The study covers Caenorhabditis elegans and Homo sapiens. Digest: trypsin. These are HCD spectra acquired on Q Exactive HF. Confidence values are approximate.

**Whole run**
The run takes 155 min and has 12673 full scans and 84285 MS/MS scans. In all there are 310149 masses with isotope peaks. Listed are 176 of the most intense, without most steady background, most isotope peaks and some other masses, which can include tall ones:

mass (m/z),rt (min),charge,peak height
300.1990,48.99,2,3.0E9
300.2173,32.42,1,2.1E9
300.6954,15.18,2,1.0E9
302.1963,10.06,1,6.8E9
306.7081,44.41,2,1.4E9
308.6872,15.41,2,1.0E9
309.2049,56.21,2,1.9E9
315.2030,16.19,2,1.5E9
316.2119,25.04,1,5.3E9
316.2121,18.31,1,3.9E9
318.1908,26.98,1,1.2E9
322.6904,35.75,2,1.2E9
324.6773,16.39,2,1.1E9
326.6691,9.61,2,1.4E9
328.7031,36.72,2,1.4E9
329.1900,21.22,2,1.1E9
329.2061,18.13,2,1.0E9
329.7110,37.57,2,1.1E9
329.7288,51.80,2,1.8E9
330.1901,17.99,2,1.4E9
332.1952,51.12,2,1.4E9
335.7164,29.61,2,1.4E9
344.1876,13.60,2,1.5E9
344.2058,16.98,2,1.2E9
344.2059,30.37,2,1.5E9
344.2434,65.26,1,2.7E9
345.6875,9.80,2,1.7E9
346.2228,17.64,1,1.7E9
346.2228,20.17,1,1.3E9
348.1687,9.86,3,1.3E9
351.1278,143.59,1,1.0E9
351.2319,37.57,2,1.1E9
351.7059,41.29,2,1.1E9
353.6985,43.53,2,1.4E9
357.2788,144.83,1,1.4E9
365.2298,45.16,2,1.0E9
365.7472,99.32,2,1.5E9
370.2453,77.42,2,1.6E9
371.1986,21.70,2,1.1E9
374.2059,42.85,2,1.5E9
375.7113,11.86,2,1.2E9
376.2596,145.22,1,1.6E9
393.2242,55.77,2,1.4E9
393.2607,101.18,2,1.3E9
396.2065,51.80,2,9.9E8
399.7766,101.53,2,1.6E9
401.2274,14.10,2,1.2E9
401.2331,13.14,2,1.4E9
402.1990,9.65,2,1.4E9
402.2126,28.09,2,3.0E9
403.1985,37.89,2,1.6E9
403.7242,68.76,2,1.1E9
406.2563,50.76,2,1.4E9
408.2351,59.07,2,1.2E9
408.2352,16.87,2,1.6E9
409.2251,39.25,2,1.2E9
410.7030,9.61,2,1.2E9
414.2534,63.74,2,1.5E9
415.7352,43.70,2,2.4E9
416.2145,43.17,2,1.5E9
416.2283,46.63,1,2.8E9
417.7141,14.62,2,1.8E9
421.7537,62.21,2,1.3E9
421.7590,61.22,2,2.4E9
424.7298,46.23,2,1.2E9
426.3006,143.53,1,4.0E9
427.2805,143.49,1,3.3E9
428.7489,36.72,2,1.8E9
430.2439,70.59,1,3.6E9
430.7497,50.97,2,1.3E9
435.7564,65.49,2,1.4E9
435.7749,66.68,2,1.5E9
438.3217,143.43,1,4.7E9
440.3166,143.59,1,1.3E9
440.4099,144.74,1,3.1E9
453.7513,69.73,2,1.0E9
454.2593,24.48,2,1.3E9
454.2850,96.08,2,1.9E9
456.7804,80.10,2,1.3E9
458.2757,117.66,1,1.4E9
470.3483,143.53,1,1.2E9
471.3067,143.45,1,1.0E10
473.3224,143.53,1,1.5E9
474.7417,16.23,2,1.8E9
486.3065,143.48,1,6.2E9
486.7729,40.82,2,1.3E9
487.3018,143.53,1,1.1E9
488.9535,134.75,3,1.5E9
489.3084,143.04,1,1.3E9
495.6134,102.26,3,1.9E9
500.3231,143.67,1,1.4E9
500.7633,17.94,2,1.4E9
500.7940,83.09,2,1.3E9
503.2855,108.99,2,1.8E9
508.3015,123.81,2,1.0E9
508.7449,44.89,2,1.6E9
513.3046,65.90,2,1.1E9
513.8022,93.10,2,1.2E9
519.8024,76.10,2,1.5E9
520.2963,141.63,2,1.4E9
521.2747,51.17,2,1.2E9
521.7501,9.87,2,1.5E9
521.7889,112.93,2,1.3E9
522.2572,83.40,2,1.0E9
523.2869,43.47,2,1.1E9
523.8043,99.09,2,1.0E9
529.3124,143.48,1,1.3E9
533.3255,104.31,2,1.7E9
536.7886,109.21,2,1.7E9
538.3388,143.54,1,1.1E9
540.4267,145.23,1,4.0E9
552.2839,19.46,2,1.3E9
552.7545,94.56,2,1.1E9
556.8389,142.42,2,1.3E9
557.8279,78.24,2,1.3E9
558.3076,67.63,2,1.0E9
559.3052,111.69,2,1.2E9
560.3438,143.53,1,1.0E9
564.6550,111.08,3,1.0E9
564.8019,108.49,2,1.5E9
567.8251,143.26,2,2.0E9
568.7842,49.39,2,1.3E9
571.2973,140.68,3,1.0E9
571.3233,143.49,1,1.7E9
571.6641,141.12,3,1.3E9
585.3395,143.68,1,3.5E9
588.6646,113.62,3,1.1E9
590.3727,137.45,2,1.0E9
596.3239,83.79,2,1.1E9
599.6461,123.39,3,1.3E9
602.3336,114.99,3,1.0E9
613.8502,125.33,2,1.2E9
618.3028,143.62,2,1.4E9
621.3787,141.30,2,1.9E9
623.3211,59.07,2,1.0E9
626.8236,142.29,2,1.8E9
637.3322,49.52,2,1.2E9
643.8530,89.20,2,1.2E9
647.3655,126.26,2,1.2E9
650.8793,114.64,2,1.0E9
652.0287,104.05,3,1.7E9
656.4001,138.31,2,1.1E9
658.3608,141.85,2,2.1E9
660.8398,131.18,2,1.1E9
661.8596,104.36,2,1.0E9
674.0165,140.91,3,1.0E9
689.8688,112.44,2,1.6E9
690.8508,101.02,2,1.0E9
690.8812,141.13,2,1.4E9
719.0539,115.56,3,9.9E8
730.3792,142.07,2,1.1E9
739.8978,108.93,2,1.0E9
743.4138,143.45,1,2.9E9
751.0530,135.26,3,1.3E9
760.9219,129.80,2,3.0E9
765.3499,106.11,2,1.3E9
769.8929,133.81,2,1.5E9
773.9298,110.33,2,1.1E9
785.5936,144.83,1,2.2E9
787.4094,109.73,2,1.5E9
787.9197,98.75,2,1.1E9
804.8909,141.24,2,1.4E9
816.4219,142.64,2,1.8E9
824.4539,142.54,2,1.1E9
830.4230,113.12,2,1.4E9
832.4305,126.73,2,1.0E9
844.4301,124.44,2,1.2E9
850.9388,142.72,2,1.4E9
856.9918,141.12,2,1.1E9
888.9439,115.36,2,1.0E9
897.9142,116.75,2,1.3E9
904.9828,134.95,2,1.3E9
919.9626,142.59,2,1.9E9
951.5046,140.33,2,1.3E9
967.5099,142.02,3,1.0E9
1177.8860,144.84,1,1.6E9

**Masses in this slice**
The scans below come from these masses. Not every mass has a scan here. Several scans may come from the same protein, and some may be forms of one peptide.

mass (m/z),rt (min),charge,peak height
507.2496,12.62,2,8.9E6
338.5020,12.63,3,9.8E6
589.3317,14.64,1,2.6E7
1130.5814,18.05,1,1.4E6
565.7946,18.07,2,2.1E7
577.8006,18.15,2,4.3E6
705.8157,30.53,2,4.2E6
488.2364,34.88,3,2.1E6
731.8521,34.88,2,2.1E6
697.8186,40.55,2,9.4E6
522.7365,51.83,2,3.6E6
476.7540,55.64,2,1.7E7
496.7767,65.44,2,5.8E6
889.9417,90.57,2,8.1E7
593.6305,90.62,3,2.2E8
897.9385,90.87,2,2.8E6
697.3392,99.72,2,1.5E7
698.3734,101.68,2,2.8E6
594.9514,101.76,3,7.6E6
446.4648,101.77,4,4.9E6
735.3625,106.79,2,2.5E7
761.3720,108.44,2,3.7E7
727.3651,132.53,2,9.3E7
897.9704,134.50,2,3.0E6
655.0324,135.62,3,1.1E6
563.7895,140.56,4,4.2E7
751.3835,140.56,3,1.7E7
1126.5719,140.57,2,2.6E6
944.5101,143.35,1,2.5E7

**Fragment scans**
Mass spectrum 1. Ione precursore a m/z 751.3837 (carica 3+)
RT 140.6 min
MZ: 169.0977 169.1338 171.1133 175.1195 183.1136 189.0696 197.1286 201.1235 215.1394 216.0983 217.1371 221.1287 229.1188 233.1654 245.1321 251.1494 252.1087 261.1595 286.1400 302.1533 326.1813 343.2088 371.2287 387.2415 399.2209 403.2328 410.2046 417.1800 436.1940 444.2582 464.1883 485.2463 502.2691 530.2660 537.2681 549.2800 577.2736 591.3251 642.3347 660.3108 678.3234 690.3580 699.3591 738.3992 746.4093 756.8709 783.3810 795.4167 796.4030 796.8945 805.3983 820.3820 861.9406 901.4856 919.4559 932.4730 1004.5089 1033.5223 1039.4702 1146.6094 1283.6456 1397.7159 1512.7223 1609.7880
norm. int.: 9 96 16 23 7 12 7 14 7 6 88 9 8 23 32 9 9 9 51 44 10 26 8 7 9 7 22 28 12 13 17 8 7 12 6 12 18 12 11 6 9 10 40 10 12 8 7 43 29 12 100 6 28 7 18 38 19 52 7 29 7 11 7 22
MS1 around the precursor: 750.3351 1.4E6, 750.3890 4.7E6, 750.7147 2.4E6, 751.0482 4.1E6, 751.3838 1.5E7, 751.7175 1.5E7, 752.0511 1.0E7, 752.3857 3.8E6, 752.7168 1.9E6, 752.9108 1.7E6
Peak annotations: {"169.10": "int PA", "171.11": "int GL", "175.12": "y1", "189.07": "int MG", "197.13": "int LT-18", "201.12": "int LD-28", "215.14": "int LT", "217.14": "a2", "229.12": "int LD", "245.13": "b2", "251.15": "int HL", "252.11": "int GGH", "286.14": "int GLD", "302.15": "b3", "326.18": "y3-17", "343.21": "y3", "417.18": "int MGLD", "444.26": "y4", "464.19": "int PDGGH", "502.27": "a5", "530.27": "b5", "577.27": "int PDGGHL", "591.33": "y5", "642.33": "y11^2+", "690.36": "y13-18^2+", "699.36": "y13^2+", "738.40": "y6", "756.87": "y14^2+", "795.42": "y7", "805.40": "y15^2+", "861.94": "y16^2+", "919.46": "y17^2+", "932.47": "y8", "1004.51": "y19^2+", "1033.52": "y9", "1146.61": "y10", "1397.72": "y13", "1512.72": "y14", "1609.79": "y15"}
Peptide call: IMGLDLPDGGHLTHGFFTPAR (confidence 0.99)

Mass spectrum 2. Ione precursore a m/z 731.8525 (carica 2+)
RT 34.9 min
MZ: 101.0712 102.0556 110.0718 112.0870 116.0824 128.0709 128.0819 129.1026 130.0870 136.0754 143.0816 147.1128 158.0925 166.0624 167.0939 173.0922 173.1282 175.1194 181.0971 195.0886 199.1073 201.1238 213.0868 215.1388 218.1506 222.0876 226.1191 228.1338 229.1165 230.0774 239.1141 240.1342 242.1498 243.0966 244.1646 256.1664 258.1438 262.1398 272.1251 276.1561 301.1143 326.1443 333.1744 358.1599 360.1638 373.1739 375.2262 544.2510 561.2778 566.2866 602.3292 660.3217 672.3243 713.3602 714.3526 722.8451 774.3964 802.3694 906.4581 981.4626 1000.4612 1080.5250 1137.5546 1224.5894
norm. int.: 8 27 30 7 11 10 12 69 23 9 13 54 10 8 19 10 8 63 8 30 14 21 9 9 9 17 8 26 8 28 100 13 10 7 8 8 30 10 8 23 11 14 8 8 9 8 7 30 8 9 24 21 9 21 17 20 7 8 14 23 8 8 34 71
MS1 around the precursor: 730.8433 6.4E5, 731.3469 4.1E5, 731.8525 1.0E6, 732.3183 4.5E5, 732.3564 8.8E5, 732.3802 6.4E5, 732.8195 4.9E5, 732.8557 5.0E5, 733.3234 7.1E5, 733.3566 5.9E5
Peak annotations: {"102.06": "E immonium", "110.07": "H immonium", "112.09": "R-17 immonium", "136.08": "Y immonium", "158.09": "y1-17", "175.12": "y1", "239.11": "b2", "326.14": "b3", "566.29": "y4", "672.32": "y12-18^2+", "722.85": "prec-18^2+", "981.46": "y8", "1080.53": "y9", "1137.55": "y10", "1224.59": "y11"}
Peptide call: THSGVNTAEVYER (confidence 0.99)

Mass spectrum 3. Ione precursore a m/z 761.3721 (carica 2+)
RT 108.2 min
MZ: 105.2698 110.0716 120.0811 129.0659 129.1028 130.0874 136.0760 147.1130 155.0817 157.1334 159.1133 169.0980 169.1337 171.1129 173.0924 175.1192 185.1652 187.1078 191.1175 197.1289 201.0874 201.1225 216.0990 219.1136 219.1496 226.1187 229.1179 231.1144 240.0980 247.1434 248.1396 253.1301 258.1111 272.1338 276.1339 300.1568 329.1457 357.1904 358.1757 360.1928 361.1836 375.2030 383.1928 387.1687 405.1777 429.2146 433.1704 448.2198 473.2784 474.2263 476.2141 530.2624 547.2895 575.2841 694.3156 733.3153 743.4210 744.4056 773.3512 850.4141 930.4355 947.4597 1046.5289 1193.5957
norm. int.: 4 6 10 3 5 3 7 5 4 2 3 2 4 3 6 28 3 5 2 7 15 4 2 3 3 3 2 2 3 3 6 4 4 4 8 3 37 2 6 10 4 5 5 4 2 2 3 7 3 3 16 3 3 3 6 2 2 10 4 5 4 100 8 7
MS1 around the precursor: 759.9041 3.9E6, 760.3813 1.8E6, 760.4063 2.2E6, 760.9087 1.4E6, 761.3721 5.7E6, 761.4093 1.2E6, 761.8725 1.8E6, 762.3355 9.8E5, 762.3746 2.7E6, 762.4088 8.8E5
Peak annotations: {"120.08": "F immonium", "155.08": "int PG", "169.13": "int VP-28", "173.09": "a2", "175.12": "y1", "197.13": "int VP", "201.09": "b2", "219.15": "int FV-28", "240.10": "int EQ-18", "247.14": "int FV", "248.14": "int QF-28", "258.11": "int EQ", "272.13": "y2-18", "276.13": "int QF", "329.15": "b3", "361.18": "y3", "375.20": "int QFV", "387.17": "int EQF-18", "405.18": "int EQF", "448.22": "a4", "476.21": "b4", "547.29": "a5", "575.28": "b5", "694.32": "y6", "850.41": "y8", "930.44": "y9-17", "947.46": "y9", "1046.53": "y10", "1193.60": "y11"}
Peptide call: AEQFVPGVGFEADR (confidence 0.99)

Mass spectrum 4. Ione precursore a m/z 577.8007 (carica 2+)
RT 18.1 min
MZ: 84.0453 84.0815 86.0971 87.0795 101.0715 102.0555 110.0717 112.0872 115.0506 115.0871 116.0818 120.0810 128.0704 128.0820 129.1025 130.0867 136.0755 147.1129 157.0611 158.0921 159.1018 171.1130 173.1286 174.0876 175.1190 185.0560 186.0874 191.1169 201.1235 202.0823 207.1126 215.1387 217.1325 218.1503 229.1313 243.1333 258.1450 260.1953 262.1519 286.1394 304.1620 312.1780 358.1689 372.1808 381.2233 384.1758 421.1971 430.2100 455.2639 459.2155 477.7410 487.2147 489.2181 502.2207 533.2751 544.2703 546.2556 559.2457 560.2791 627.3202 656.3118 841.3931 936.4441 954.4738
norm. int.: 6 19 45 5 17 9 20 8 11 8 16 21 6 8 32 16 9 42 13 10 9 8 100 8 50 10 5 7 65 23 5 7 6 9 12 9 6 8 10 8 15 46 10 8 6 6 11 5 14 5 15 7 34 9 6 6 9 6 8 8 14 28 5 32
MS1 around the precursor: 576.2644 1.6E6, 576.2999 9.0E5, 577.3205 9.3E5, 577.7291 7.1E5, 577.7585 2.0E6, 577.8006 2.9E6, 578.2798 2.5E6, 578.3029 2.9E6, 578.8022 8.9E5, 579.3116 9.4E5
Peak annotations: {"84.05": "Q-17 immonium", "86.10": "L/I immonium", "101.07": "Q immonium", "110.07": "H immonium", "112.09": "R-17 immonium", "158.09": "y1-17", "171.11": "int LG", "173.13": "a2", "175.12": "y1", "186.09": "int GQ", "201.12": "b2", "312.18": "y2", "384.18": "y6-17^2+", "421.20": "y7^2+", "477.74": "y8^2+", "656.31": "y5", "841.39": "y7", "954.47": "y8"}
Peptide call: TVLGQTQDHR (confidence 0.99)

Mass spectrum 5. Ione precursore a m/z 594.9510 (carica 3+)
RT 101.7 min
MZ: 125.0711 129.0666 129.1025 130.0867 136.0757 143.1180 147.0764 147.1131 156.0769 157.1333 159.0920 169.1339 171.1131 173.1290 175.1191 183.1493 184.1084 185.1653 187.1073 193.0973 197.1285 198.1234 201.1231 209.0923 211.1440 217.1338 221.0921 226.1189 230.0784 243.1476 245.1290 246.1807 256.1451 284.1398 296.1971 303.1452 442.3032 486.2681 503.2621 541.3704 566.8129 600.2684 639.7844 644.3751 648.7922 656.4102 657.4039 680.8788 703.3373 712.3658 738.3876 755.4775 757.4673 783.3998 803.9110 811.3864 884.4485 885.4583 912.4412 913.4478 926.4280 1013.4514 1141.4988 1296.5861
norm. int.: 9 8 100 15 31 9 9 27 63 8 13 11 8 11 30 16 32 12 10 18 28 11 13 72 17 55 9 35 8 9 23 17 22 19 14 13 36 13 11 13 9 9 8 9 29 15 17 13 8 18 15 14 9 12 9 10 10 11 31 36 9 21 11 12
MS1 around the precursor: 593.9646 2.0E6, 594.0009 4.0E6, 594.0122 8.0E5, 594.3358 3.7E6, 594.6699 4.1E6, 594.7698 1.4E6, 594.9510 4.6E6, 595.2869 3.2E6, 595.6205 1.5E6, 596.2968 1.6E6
Peak annotations: {"156.08": "y1", "159.09": "W immonium", "226.12": "b2-17", "243.15": "b2", "303.15": "y2", "503.26": "y4", "600.27": "y10^2+", "639.78": "y11-18^2+", "648.79": "y11^2+", "811.39": "y7", "926.43": "y8", "1013.45": "y9", "1296.59": "y11"}
Peptide call: NKPFPWSDGNHSLFH (confidence 0.99)

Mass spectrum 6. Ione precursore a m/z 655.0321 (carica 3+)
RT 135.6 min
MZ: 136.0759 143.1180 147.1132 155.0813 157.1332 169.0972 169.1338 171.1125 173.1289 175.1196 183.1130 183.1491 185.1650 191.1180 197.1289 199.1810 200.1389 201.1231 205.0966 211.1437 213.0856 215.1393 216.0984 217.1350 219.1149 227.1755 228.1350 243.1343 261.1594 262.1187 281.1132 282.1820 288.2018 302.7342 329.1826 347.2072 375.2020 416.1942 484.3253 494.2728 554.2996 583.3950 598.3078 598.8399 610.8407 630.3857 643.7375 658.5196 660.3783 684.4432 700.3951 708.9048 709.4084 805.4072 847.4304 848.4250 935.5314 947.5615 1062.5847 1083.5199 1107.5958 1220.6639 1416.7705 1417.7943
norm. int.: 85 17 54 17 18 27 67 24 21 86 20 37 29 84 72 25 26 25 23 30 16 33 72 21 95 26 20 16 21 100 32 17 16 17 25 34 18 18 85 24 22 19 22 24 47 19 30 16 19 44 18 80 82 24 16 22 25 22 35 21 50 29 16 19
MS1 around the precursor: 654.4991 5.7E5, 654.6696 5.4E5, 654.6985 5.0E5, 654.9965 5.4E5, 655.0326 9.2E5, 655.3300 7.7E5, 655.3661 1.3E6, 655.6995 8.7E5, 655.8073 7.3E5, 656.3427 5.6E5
Peak annotations: {"175.12": "y1", "191.12": "a2", "219.11": "b2", "329.18": "int TNL", "416.19": "b4-18", "484.33": "y4", "554.30": "y10^2+", "583.40": "y5", "610.84": "y11^2+", "660.38": "y12^2+", "684.44": "y6", "700.40": "y13-17^2+", "708.90": "y13^2+", "709.41": "y13^2+ isotope", "1107.60": "y10"}
Peptide call: AFTNLPVIGDNHTVPIVR (confidence 0.99)

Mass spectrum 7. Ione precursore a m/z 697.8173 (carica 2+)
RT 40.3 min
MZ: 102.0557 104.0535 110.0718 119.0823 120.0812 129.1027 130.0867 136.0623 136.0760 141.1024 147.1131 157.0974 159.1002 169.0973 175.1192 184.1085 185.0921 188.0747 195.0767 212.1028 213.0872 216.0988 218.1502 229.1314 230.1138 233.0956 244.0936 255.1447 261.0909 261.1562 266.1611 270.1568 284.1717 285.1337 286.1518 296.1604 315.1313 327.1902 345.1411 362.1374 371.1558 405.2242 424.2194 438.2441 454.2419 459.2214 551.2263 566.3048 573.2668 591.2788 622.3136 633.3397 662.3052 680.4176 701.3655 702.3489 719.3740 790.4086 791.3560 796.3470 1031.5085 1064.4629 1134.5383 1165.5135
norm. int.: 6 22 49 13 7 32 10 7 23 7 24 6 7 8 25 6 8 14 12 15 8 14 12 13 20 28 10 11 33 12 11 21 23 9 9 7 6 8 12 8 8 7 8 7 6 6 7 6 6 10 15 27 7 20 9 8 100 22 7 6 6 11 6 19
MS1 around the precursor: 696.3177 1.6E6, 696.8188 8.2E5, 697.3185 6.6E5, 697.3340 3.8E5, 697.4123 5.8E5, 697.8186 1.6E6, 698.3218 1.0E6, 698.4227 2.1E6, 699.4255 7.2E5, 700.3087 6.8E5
Peak annotations: {"102.06": "E immonium", "104.05": "M immonium", "129.10": "y1-18", "130.09": "y1-17", "136.08": "Y immonium", "147.11": "y1", "233.10": "a2", "261.09": "b2", "261.16": "y2", "296.16": "int PPT", "315.13": "int NEA", "345.14": "int ETN", "362.14": "b3", "424.22": "y3", "459.22": "int PPTY", "573.27": "int PPTYN", "622.31": "y5", "701.37": "y6-18", "702.35": "y6-17", "719.37": "y6", "790.41": "y7", "1134.54": "y10"}
Peptide call: METNEAPPTYNK (confidence 0.99)

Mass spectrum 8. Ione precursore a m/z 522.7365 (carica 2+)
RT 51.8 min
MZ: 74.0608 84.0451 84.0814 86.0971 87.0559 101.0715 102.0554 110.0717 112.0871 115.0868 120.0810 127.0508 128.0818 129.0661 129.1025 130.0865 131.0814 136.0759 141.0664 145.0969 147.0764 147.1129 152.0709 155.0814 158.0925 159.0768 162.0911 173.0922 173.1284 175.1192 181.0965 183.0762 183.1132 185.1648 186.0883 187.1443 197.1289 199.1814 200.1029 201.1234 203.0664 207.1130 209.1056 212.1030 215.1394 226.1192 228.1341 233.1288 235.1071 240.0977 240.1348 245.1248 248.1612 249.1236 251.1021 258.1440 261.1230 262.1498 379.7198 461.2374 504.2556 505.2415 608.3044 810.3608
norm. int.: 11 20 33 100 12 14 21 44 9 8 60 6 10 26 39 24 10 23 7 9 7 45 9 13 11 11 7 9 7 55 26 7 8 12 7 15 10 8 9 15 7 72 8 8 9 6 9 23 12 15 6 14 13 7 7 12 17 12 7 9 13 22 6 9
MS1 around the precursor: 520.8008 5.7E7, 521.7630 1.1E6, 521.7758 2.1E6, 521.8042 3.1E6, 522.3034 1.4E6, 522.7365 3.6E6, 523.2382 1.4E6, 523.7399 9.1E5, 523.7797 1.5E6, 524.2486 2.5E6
Peak annotations: {"84.05": "Q-17 immonium", "84.08": "K-17 immonium", "101.07": "Q immonium", "120.08": "F immonium", "129.10": "y1-18", "130.09": "y1-17", "147.11": "y1", "207.11": "a2", "235.11": "b2", "258.14": "y2-17", "608.30": "y5", "810.36": "y7"}
Peptide call: SFSDADFQK (confidence 0.90)

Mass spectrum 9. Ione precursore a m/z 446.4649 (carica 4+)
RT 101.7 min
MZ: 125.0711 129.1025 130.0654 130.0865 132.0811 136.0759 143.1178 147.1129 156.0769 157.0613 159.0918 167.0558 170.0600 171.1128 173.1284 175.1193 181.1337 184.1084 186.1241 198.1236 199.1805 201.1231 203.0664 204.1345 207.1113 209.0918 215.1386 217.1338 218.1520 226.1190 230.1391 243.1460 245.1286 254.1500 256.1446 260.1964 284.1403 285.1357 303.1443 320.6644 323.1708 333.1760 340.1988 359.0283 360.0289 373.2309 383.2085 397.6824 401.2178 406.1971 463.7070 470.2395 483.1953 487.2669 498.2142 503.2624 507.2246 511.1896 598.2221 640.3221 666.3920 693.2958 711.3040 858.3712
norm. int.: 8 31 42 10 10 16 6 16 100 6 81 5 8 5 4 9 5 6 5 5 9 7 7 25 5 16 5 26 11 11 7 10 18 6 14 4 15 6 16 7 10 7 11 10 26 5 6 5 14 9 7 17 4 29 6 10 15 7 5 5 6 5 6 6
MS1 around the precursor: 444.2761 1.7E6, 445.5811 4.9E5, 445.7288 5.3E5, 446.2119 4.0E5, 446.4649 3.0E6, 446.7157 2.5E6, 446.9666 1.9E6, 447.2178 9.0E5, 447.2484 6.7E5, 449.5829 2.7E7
The same neutral mass as scan 5, in a different charge state and at about the same time. Recurring here: that scan's b2, y1, y2 and y4.
Peak annotations: {"156.08": "y1", "159.09": "W immonium", "173.13": "int SL-28", "201.12": "int SL", "203.07": "int SD", "217.13": "int PF-28", "226.12": "b2-17", "243.15": "b2", "245.13": "int PF", "256.14": "int PW-28", "284.14": "int PW", "285.14": "y2-18", "303.14": "y2", "320.66": "y5^2+", "323.17": "b3-17", "340.20": "b3", "397.68": "y7-17^2+", "406.20": "y7^2+", "463.71": "y8^2+", "470.24": "b4-17", "487.27": "b4", "503.26": "y4", "507.22": "y9^2+", "640.32": "y5"}
Peptide call: NKPFPWSDGNHSLFH (confidence 0.99)

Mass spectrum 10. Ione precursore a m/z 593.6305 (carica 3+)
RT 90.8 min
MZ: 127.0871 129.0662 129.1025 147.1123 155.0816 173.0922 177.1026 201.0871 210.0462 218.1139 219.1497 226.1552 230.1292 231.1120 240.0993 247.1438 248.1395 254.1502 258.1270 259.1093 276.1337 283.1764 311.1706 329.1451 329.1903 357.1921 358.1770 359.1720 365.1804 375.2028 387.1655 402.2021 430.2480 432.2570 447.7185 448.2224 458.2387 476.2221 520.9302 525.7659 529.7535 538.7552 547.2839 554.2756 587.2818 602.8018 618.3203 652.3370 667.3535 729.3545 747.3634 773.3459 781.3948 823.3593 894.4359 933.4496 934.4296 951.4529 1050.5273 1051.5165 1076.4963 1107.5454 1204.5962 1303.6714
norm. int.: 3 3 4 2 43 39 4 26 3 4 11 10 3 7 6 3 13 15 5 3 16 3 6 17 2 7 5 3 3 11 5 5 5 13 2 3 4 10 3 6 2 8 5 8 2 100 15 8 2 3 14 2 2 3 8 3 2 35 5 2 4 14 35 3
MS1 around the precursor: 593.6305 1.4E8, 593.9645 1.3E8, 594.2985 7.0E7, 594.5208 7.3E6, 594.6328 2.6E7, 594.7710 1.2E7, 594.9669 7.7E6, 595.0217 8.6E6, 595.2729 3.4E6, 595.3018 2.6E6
Against scan 3, the neutral mass is about 257.14 Da heavier. The peaks in common include scan 3's b2 and b3. Shifted by that mass: scan 3's y1 to 432.26 (y3 here), y3 to 618.32 (y5 here), y6 to 951.45 (y8 here), y8 to 1107.55 (y10 here), y9 to 1204.60 (y11 here).
Peak annotations: {"127.09": "int PG-28", "129.10": "y1-18", "147.11": "y1", "155.08": "int PG", "173.09": "a2", "201.09": "b2", "219.15": "int FV-28", "247.14": "int FV", "248.14": "int QF-28", "254.15": "int VPG", "276.13": "int QF", "311.17": "int PGVG", "329.15": "b3", "365.18": "y6-18^2+", "375.20": "int QFV", "432.26": "y3", "447.72": "y7^2+", "458.24": "int PGVGF", "525.77": "y9^2+", "547.28": "y4", "554.28": "y10^2+", "587.28": "int PGVGFE", "602.80": "y11^2+", "618.32": "y5", "652.34": "y12^2+", "729.35": "b7", "747.36": "y6", "894.44": "y7", "933.45": "y8-18", "934.43": "y8-17", "951.45": "y8", "1050.53": "y9", "1107.55": "y10", "1204.60": "y11", "1303.67": "y12"}
Peptide call: AEQFVPGVGFEADREK (confidence 0.99)

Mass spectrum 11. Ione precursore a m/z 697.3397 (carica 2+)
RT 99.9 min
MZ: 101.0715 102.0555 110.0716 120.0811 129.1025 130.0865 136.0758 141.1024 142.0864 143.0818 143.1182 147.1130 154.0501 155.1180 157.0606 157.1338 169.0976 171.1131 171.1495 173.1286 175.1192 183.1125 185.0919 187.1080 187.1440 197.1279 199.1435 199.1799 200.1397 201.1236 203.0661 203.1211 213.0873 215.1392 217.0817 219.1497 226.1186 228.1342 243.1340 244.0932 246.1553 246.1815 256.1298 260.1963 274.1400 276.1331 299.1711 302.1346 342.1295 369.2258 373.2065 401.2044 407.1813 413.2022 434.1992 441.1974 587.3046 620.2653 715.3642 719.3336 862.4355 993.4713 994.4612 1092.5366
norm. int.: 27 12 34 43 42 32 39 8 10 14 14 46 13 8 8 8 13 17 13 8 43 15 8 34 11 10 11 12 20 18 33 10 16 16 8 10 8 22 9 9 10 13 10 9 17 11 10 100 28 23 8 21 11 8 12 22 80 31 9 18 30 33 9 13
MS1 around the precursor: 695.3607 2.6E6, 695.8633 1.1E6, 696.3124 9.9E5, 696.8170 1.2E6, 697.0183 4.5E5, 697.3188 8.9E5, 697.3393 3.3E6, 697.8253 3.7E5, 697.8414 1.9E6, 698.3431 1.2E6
Peak annotations: {"101.07": "Q immonium", "102.06": "E immonium", "120.08": "F immonium", "129.10": "y1-18", "130.09": "y1-17", "147.11": "y1", "203.07": "b2", "246.18": "y2", "274.14": "a3", "302.13": "b3", "342.13": "int PDE", "373.21": "a4", "401.20": "b4", "441.20": "int PDEV", "587.30": "y5", "715.36": "y6", "862.44": "y7", "993.47": "y8", "1092.54": "y9"}
Peptide call: SDVVMFQPDEVK (confidence 0.99)

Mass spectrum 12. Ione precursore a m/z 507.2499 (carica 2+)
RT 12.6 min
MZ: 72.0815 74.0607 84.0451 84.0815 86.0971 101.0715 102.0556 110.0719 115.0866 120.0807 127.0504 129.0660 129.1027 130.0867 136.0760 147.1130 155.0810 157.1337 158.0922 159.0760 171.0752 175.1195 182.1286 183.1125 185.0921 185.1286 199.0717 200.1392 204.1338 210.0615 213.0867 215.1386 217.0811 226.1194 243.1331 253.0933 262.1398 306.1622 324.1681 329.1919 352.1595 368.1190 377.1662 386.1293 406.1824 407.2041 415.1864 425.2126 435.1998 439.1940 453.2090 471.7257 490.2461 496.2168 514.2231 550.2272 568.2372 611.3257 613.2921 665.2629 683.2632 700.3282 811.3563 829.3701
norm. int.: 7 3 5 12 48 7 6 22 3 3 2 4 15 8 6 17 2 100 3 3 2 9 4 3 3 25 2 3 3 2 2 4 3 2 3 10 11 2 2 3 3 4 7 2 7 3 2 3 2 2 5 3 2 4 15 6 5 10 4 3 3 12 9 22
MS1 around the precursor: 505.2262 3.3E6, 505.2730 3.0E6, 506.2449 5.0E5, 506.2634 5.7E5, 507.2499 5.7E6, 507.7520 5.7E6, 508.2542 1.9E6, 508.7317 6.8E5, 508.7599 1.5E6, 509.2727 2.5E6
Peak annotations: {"72.08": "V immonium", "84.05": "E-18 immonium", "84.08": "K-17 immonium", "86.10": "L/I immonium", "102.06": "E immonium", "110.07": "H immonium", "129.10": "y1-18", "130.09": "y1-17", "147.11": "y1", "157.13": "a2", "185.13": "b2", "199.07": "int ES-18", "215.14": "int IE-28", "217.08": "int ES", "243.13": "int IE", "253.09": "int HD", "262.14": "y2", "324.17": "int SVH", "352.16": "int VHD", "368.12": "int HDD", "377.17": "y3", "406.18": "y7-18^2+", "415.19": "y7^2+", "439.19": "int SVHD", "453.21": "int ESVH", "471.73": "y8^2+", "496.22": "y4-18", "514.22": "y4", "613.29": "y5", "700.33": "y6", "811.36": "y7-18", "829.37": "y7"}
Peptide call: AIESVHDDK (confidence 0.99)

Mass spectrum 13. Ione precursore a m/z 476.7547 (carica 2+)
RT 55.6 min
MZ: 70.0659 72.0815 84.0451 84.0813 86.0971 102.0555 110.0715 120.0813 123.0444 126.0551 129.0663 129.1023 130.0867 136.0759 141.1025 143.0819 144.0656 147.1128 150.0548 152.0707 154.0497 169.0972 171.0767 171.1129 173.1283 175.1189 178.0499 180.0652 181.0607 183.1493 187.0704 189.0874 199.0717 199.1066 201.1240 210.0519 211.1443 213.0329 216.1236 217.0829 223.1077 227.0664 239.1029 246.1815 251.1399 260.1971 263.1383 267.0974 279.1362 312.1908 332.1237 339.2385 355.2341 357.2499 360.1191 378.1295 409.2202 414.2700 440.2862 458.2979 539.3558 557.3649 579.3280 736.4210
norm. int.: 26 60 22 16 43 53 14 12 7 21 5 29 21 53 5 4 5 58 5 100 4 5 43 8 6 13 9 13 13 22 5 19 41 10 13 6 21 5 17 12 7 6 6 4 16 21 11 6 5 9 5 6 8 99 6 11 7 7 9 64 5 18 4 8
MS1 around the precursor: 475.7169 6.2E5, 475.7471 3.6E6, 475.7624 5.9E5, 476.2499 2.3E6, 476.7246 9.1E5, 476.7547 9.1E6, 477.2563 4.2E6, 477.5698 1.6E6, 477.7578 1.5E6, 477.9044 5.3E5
Peak annotations: -
Peptide call: not identified

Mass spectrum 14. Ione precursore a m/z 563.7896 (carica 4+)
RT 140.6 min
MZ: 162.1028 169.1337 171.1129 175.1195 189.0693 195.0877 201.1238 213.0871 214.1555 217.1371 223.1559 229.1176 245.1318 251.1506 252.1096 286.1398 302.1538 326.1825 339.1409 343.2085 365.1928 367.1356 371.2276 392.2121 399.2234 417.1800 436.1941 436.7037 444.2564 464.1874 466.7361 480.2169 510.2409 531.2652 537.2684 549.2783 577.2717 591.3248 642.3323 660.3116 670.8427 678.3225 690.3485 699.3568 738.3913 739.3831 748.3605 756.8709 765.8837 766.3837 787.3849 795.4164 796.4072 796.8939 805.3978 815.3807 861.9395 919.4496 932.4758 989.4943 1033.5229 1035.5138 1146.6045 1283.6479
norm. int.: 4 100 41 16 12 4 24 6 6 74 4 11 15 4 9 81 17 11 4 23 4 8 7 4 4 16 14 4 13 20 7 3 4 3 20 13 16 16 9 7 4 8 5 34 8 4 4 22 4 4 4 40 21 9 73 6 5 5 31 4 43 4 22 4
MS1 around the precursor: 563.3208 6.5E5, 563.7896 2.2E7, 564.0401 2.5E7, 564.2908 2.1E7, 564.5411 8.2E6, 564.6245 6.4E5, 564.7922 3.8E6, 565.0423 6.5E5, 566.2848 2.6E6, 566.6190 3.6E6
Same neutral mass as scan 1, in a different charge state and at about the same time. The peaks in common include scan 1's y9, y10, y11^2+, y13^2+, y14^2+, y15^2+, y16^2+ and y17^2+.
Peak annotations: {"171.11": "int GL", "175.12": "y1", "189.07": "int MG", "195.09": "int GH", "201.12": "int LD-28", "213.09": "int PD", "217.14": "a2", "223.16": "int HL-28", "229.12": "int LD", "245.13": "b2", "251.15": "int HL", "252.11": "int GGH", "286.14": "int GLD", "302.15": "b3", "326.18": "y3-17", "343.21": "y3", "365.19": "int GGHL", "367.14": "int DGGH", "399.22": "int GLDL", "417.18": "int MGLD", "444.26": "y4", "464.19": "int PDGGH", "466.74": "y8^2+", "537.27": "y15^3+", "577.27": "int PDGGHL", "591.32": "y5", "642.33": "y11^2+", "670.84": "y12^2+", "690.35": "y13-18^2+", "699.36": "y13^2+", "738.39": "y6", "748.36": "y14-17^2+", "756.87": "y14^2+", "795.42": "y7", "796.89": "y15-17^2+", "805.40": "y15^2+", "861.94": "y16^2+", "919.45": "y17^2+", "932.48": "y8", "1033.52": "y9", "1146.60": "y10", "1283.65": "y11"}
Peptide call: IMGLDLPDGGHLTHGFFTPAR (confidence 0.99)

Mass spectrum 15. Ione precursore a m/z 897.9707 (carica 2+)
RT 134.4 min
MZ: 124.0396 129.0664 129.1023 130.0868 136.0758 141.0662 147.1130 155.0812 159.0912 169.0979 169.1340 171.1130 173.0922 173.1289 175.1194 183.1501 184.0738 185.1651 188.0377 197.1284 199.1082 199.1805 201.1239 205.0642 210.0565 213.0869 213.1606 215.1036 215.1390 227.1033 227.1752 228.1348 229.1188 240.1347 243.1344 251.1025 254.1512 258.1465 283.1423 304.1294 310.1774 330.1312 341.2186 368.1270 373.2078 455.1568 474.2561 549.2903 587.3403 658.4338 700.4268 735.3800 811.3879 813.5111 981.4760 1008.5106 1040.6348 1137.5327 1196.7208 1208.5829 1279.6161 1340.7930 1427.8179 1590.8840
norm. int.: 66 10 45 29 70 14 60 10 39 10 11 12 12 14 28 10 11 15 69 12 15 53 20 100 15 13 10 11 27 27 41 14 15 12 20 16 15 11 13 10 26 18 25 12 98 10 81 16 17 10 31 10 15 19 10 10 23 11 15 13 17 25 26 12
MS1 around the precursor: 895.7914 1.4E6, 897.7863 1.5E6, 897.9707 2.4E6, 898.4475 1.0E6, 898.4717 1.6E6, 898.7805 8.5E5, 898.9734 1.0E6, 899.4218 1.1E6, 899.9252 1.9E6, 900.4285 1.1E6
Peak annotations: {"129.10": "y1-18", "130.09": "y1-17", "136.08": "Y immonium", "141.07": "b2-64", "147.11": "y1", "171.11": "int TP-28", "197.13": "int IT-18", "199.11": "int TP", "199.18": "int IL-28", "205.06": "b2", "215.14": "int IT", "227.10": "int PE", "227.18": "int IL", "228.13": "int NI", "251.10": "int YS", "258.15": "y2-18", "304.13": "b3-64", "341.22": "int NIL", "368.13": "b3", "373.21": "y3", "455.16": "b4", "474.26": "y4", "587.34": "y5", "700.43": "y6", "813.51": "y7", "1040.63": "y9", "1196.72": "y11", "1208.58": "b12", "1340.79": "y13", "1427.82": "y14", "1590.88": "y15"}
Peptide call: GM(+15.99)YSGSGVNILLITPEK (confidence 0.99)

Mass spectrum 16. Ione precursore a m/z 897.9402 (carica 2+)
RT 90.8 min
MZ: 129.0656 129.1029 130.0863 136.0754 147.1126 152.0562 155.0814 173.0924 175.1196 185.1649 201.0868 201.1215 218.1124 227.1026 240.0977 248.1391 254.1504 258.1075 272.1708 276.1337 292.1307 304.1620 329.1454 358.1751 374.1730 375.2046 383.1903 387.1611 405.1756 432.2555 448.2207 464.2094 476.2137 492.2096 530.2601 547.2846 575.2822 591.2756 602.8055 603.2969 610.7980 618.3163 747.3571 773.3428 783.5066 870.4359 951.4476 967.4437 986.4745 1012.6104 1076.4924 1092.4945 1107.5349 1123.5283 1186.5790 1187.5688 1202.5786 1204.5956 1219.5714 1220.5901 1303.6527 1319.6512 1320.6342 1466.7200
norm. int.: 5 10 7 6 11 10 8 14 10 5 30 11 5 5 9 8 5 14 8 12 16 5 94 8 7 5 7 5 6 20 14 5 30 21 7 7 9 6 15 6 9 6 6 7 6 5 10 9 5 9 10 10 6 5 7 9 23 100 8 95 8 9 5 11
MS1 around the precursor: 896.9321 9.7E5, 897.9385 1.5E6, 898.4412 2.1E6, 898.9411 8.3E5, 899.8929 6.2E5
Peak annotations: {"129.10": "y1-18", "130.09": "y1-17", "147.11": "y1", "173.09": "a2", "201.09": "b2", "240.10": "int EQ-18", "248.14": "int QF-28", "258.11": "int EQ", "276.13": "int QF", "329.15": "b3", "375.20": "int QFV", "405.18": "int EQF", "432.26": "y3", "448.22": "a4", "476.21": "b4", "530.26": "y4-17", "547.28": "y4", "575.28": "b5", "610.80": "y11^2+", "618.32": "y5", "747.36": "y6", "951.45": "y8", "1107.53": "y10", "1202.58": "y11-18", "1220.59": "y11", "1319.65": "y12", "1466.72": "y13"}
Peptide call: AEQFVP(+15.99)GVGFEADREK (confidence 0.50)

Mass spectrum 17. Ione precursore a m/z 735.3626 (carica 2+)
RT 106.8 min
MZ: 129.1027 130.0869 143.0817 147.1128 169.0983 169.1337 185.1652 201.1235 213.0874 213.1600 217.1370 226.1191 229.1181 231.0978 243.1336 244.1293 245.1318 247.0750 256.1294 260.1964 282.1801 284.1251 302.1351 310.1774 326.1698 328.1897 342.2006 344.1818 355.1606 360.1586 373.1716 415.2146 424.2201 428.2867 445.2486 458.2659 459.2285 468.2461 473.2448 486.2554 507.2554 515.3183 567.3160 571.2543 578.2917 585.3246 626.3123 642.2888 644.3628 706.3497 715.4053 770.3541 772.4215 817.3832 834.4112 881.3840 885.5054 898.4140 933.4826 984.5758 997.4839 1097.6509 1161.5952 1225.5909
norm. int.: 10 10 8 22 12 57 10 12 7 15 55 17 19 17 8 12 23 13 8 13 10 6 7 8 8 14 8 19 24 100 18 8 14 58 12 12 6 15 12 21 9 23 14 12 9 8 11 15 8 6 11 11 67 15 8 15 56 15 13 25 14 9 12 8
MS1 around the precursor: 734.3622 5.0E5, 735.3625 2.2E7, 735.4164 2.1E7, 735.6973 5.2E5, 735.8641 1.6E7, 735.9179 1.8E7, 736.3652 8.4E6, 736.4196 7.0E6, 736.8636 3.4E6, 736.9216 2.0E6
Peak annotations: {"129.10": "y1-18", "130.09": "y1-17", "147.11": "y1", "217.14": "a2", "245.13": "b2", "310.18": "y2", "328.19": "int DLV", "360.16": "b3", "424.22": "y3", "445.25": "a4", "459.23": "int MDLV", "473.24": "b4", "507.26": "y4-64", "571.25": "y4", "578.29": "y5-64", "642.29": "y5", "706.35": "y6-64", "770.35": "y6", "834.41": "y7-64", "881.38": "y7-17", "898.41": "y7", "933.48": "y8-64", "997.48": "y8", "1161.60": "y10-64", "1225.59": "y10"}
Peptide call: LMDLVQQAM(+15.99)NYK (confidence 0.99)

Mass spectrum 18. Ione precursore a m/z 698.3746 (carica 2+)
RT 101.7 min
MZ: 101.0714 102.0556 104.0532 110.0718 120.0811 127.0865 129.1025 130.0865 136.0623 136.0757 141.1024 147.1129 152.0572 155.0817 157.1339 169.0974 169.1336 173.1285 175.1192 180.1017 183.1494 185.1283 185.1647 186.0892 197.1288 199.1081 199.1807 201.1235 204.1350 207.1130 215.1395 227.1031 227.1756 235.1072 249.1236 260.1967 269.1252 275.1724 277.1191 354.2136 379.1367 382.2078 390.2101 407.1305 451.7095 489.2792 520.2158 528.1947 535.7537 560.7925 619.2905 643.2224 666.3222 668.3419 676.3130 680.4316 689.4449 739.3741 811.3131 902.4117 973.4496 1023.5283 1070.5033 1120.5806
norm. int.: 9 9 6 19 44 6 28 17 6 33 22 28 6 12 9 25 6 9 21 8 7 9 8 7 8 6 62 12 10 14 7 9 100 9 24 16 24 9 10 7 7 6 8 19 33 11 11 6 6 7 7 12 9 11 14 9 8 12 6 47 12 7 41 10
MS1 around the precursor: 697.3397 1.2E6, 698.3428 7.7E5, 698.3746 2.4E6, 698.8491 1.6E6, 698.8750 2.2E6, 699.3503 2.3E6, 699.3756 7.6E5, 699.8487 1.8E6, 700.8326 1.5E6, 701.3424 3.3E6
Peak annotations: {"102.06": "E immonium", "129.10": "y1-18", "130.09": "y1-17", "147.11": "y1", "199.18": "a2", "227.18": "b2", "260.20": "y2", "451.71": "y8^2+", "528.19": "int PEGED", "535.75": "y10^2+", "619.29": "y5", "643.22": "int PEGEDD", "676.31": "y6", "902.41": "y8", "973.45": "y9", "1070.50": "y10"}
Peptide call: LLVPAPEGEDDLK (confidence 0.99)

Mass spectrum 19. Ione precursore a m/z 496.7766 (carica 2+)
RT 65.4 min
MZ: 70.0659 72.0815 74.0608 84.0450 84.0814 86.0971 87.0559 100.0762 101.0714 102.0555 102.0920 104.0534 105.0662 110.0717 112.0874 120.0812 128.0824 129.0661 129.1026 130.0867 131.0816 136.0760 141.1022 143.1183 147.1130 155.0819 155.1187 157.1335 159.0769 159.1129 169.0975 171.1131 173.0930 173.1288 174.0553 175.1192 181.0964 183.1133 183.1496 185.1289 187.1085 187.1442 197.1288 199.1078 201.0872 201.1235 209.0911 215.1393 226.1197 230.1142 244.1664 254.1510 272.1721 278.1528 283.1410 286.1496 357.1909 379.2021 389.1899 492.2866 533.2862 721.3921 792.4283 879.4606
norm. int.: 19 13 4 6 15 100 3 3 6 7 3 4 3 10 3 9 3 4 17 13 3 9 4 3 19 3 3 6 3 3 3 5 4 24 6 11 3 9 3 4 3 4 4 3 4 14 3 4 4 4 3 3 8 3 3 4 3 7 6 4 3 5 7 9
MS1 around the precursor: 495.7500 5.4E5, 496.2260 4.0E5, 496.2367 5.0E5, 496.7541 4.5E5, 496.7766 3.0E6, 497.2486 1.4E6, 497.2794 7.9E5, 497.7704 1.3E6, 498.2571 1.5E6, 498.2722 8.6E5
Peak annotations: {"74.06": "T immonium", "84.05": "Q-17 immonium", "84.08": "K-17 immonium", "86.10": "L/I immonium", "101.07": "Q immonium", "104.05": "M immonium", "129.10": "y1-18", "130.09": "y1-17", "131.08": "int SA-28", "147.11": "y1", "155.08": "int AT-18", "159.08": "int SA", "173.09": "int AT", "173.13": "a2", "183.11": "b2-18", "187.14": "int LT-28", "197.13": "int LT-18", "201.12": "b2", "215.14": "int LT", "230.11": "int TQ", "244.17": "a3", "254.15": "b3-18", "278.15": "y2", "379.20": "y3", "492.29": "y4", "721.39": "y6", "792.43": "y7", "879.46": "y8"}
Peptide call: LSATQLTMK (confidence 0.99)

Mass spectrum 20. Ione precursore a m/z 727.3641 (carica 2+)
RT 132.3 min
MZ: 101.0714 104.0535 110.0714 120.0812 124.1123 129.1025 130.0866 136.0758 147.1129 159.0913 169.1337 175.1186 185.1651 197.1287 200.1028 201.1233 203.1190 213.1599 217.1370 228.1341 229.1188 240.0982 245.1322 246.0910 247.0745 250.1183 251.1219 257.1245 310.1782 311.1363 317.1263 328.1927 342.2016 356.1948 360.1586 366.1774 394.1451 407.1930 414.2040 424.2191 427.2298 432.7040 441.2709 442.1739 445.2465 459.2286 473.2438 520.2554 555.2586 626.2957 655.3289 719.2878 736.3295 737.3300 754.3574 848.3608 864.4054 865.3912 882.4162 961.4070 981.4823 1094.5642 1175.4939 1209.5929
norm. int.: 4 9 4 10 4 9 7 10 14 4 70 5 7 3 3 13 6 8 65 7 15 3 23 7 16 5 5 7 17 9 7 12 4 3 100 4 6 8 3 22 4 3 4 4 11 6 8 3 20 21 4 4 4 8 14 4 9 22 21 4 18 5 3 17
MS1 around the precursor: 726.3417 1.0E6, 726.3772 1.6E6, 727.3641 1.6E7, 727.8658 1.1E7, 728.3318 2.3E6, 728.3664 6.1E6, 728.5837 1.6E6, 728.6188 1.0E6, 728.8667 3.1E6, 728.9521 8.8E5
Relative to scan 17, the neutral mass is about 16.00 Da lighter. Shared peaks include that scan's b2, b3, b4, y1, y2 and y3. Shifted by that mass: that scan's y4 to 555.26, y5 to 626.30, y6 to 754.36, y7 to 882.42, y8 to 981.48.
Peak annotations: {"101.07": "Q immonium", "104.05": "M immonium", "129.10": "y1-18", "130.09": "y1-17", "136.08": "Y immonium", "147.11": "y1", "185.17": "int LV-28", "200.10": "int QA", "201.12": "int DL-28", "213.16": "int LV", "217.14": "a2", "228.13": "int VQ", "229.12": "int DL", "245.13": "b2", "246.09": "int MN", "247.07": "int MD", "257.12": "int QQ", "310.18": "y2", "317.13": "int AMN", "356.19": "int VQQ", "360.16": "b3", "407.19": "y3-17", "424.22": "y3", "427.23": "int VQQA", "445.25": "a4", "459.23": "int MDLV", "473.24": "b4", "555.26": "y4", "626.30": "y5", "737.33": "y6-17", "754.36": "y6", "865.39": "y7-17", "882.42": "y7", "981.48": "y8", "1094.56": "y9", "1209.59": "y10"}
Peptide call: LMDLVQQAMNYK (confidence 0.99)

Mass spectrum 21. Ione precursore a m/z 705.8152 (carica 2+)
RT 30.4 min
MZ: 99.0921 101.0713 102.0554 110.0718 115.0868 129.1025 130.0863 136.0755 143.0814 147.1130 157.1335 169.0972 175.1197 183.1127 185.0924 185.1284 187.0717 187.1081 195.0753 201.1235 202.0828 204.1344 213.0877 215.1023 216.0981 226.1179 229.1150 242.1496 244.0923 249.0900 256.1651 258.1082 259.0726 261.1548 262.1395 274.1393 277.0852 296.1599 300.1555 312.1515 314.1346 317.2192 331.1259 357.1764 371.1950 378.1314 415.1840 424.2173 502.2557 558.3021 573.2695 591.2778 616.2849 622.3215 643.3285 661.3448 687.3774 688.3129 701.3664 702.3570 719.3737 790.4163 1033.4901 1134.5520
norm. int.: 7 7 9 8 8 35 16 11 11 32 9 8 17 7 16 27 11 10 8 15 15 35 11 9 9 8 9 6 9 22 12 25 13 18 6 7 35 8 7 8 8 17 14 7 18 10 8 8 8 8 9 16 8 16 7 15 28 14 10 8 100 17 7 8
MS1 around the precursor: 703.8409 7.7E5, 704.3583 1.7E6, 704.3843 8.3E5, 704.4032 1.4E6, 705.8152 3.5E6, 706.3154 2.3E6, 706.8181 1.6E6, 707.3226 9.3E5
Relative to scan 7, the neutral mass is about 16.00 Da heavier. Recurring here: scan 7's y1, y2, y3, y5, y6, y7 and y10. Shifted by that mass: that scan's b2 to 277.09, b3 to 378.13.
Peak annotations: {"102.06": "E immonium", "129.10": "y1-18", "130.09": "y1-17", "136.08": "Y immonium", "147.11": "y1", "213.09": "b2-64", "249.09": "a2", "259.07": "b2-18", "261.15": "y2", "277.09": "b2", "296.16": "int PPT", "314.13": "b3-64", "378.13": "b3", "424.22": "y3", "573.27": "int PPTYN", "622.32": "y5", "701.37": "y6-18", "702.36": "y6-17", "719.37": "y6", "790.42": "y7", "1033.49": "y9", "1134.55": "y10"}
Peptide call: M(+15.99)ETNEAPPTYNK (confidence 0.99)

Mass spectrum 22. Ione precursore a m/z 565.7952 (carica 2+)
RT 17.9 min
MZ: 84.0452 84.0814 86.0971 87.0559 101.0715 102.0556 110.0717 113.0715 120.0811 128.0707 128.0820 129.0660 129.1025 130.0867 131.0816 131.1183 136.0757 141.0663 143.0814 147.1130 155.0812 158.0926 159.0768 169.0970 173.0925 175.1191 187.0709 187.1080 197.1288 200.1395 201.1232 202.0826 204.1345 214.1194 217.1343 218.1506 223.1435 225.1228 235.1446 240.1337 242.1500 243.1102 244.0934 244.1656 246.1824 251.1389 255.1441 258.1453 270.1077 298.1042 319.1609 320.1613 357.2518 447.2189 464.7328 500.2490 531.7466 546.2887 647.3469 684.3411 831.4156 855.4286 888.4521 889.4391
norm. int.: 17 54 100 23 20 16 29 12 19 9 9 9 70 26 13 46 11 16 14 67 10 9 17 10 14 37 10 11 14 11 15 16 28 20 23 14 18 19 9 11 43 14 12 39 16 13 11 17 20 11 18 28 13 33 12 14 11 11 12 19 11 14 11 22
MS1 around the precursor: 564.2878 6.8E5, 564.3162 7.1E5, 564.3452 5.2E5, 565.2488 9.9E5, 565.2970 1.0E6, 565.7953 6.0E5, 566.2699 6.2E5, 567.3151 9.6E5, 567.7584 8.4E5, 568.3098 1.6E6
Peak annotations: {"84.05": "Q-17 immonium", "84.08": "K-17 immonium", "86.10": "L/I immonium", "87.06": "N immonium", "101.07": "Q immonium", "129.10": "y1-18", "130.09": "y1-17", "147.11": "y1", "187.11": "y2-17", "204.13": "y2", "225.12": "b2-17", "240.13": "int TVG-18", "242.15": "b2", "244.09": "int GAD", "258.15": "int TVG", "319.16": "y3", "447.22": "y5", "500.25": "y10-18^2+", "546.29": "y6", "889.44": "y9"}
Peptide call: LQNQTVGADGK (confidence 0.99)

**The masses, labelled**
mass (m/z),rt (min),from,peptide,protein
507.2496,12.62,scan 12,AIESVHDDK,Chondroitin proteoglycan 4 domain-containing protein (Q19536)
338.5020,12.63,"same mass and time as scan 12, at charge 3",AIESVHDDK,Chondroitin proteoglycan 4 domain-containing protein (Q19536)
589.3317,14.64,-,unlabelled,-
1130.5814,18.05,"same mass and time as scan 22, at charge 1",LQNQTVGADGK,slc-25a18.1
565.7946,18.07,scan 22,LQNQTVGADGK,slc-25a18.1
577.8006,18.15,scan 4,TVLGQTQDHR,unc-32
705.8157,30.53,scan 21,M(+15.99)ETNEAPPTYNK,unc-32
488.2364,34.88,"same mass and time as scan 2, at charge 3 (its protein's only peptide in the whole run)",THSGVNTAEVYER,Uncharacterized protein (Q1XFZ0) (rests on one peptide)
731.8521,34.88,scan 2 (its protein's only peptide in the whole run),THSGVNTAEVYER,Uncharacterized protein (Q1XFZ0) (rests on one peptide)
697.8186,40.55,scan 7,METNEAPPTYNK,unc-32
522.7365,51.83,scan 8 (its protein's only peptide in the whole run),SFSDADFQK,Secreted protein (Q20006) (rests on one peptide)
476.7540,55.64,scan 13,unlabelled,-
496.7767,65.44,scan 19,LSATQLTMK,slc-25a18.1
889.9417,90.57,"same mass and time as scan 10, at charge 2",AEQFVPGVGFEADREK,cox-6A
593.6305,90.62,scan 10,AEQFVPGVGFEADREK,cox-6A
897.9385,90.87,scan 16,AEQFVP(+15.99)GVGFEADREK (only a guess),"cox-6A, if the peptide is right"
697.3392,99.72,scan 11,SDVVMFQPDEVK,pud-1.2
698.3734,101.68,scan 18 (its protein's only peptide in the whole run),LLVPAPEGEDDLK,asd-2 (rests on one peptide)
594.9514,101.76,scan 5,NKPFPWSDGNHSLFH,cox-6A
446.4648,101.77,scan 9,NKPFPWSDGNHSLFH,cox-6A
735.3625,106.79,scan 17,LMDLVQQAM(+15.99)NYK,snu-13
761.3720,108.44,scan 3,AEQFVPGVGFEADR,cox-6A
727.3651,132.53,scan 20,LMDLVQQAMNYK,snu-13
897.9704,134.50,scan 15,GM(+15.99)YSGSGVNILLITPEK,slc-25a18.1
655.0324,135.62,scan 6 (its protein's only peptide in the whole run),AFTNLPVIGDNHTVPIVR,san-1 (rests on one peptide)
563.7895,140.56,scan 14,IMGLDLPDGGHLTHGFFTPAR,mel-32
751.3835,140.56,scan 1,IMGLDLPDGGHLTHGFFTPAR,mel-32
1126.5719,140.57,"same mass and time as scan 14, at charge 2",IMGLDLPDGGHLTHGFFTPAR,mel-32
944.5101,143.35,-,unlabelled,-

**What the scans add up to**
- Scans 3, 5, 9 and 10: 3 peptides of Cytochrome c oxidase subunit 6A, mitochondrial (cox-6A, Q20779). These scans cover residues 95-109 and 112-127 of its 128 residues. Scan 16 may belong here too.
- Scans 4, 7 and 21: 2 peptides of V-type proton ATPase 116 kDa subunit a 1 (unc-32, P30628). These scans cover residues 306-315 and 391-402 of its 905 residues.
- Scans 15, 19 and 22: 3 peptides of Mitochondrial glutamate carrier 1 (slc-25a18.1, Q93540). These scans cover residues 37-47, 74-90 and 156-164 of its 313 residues.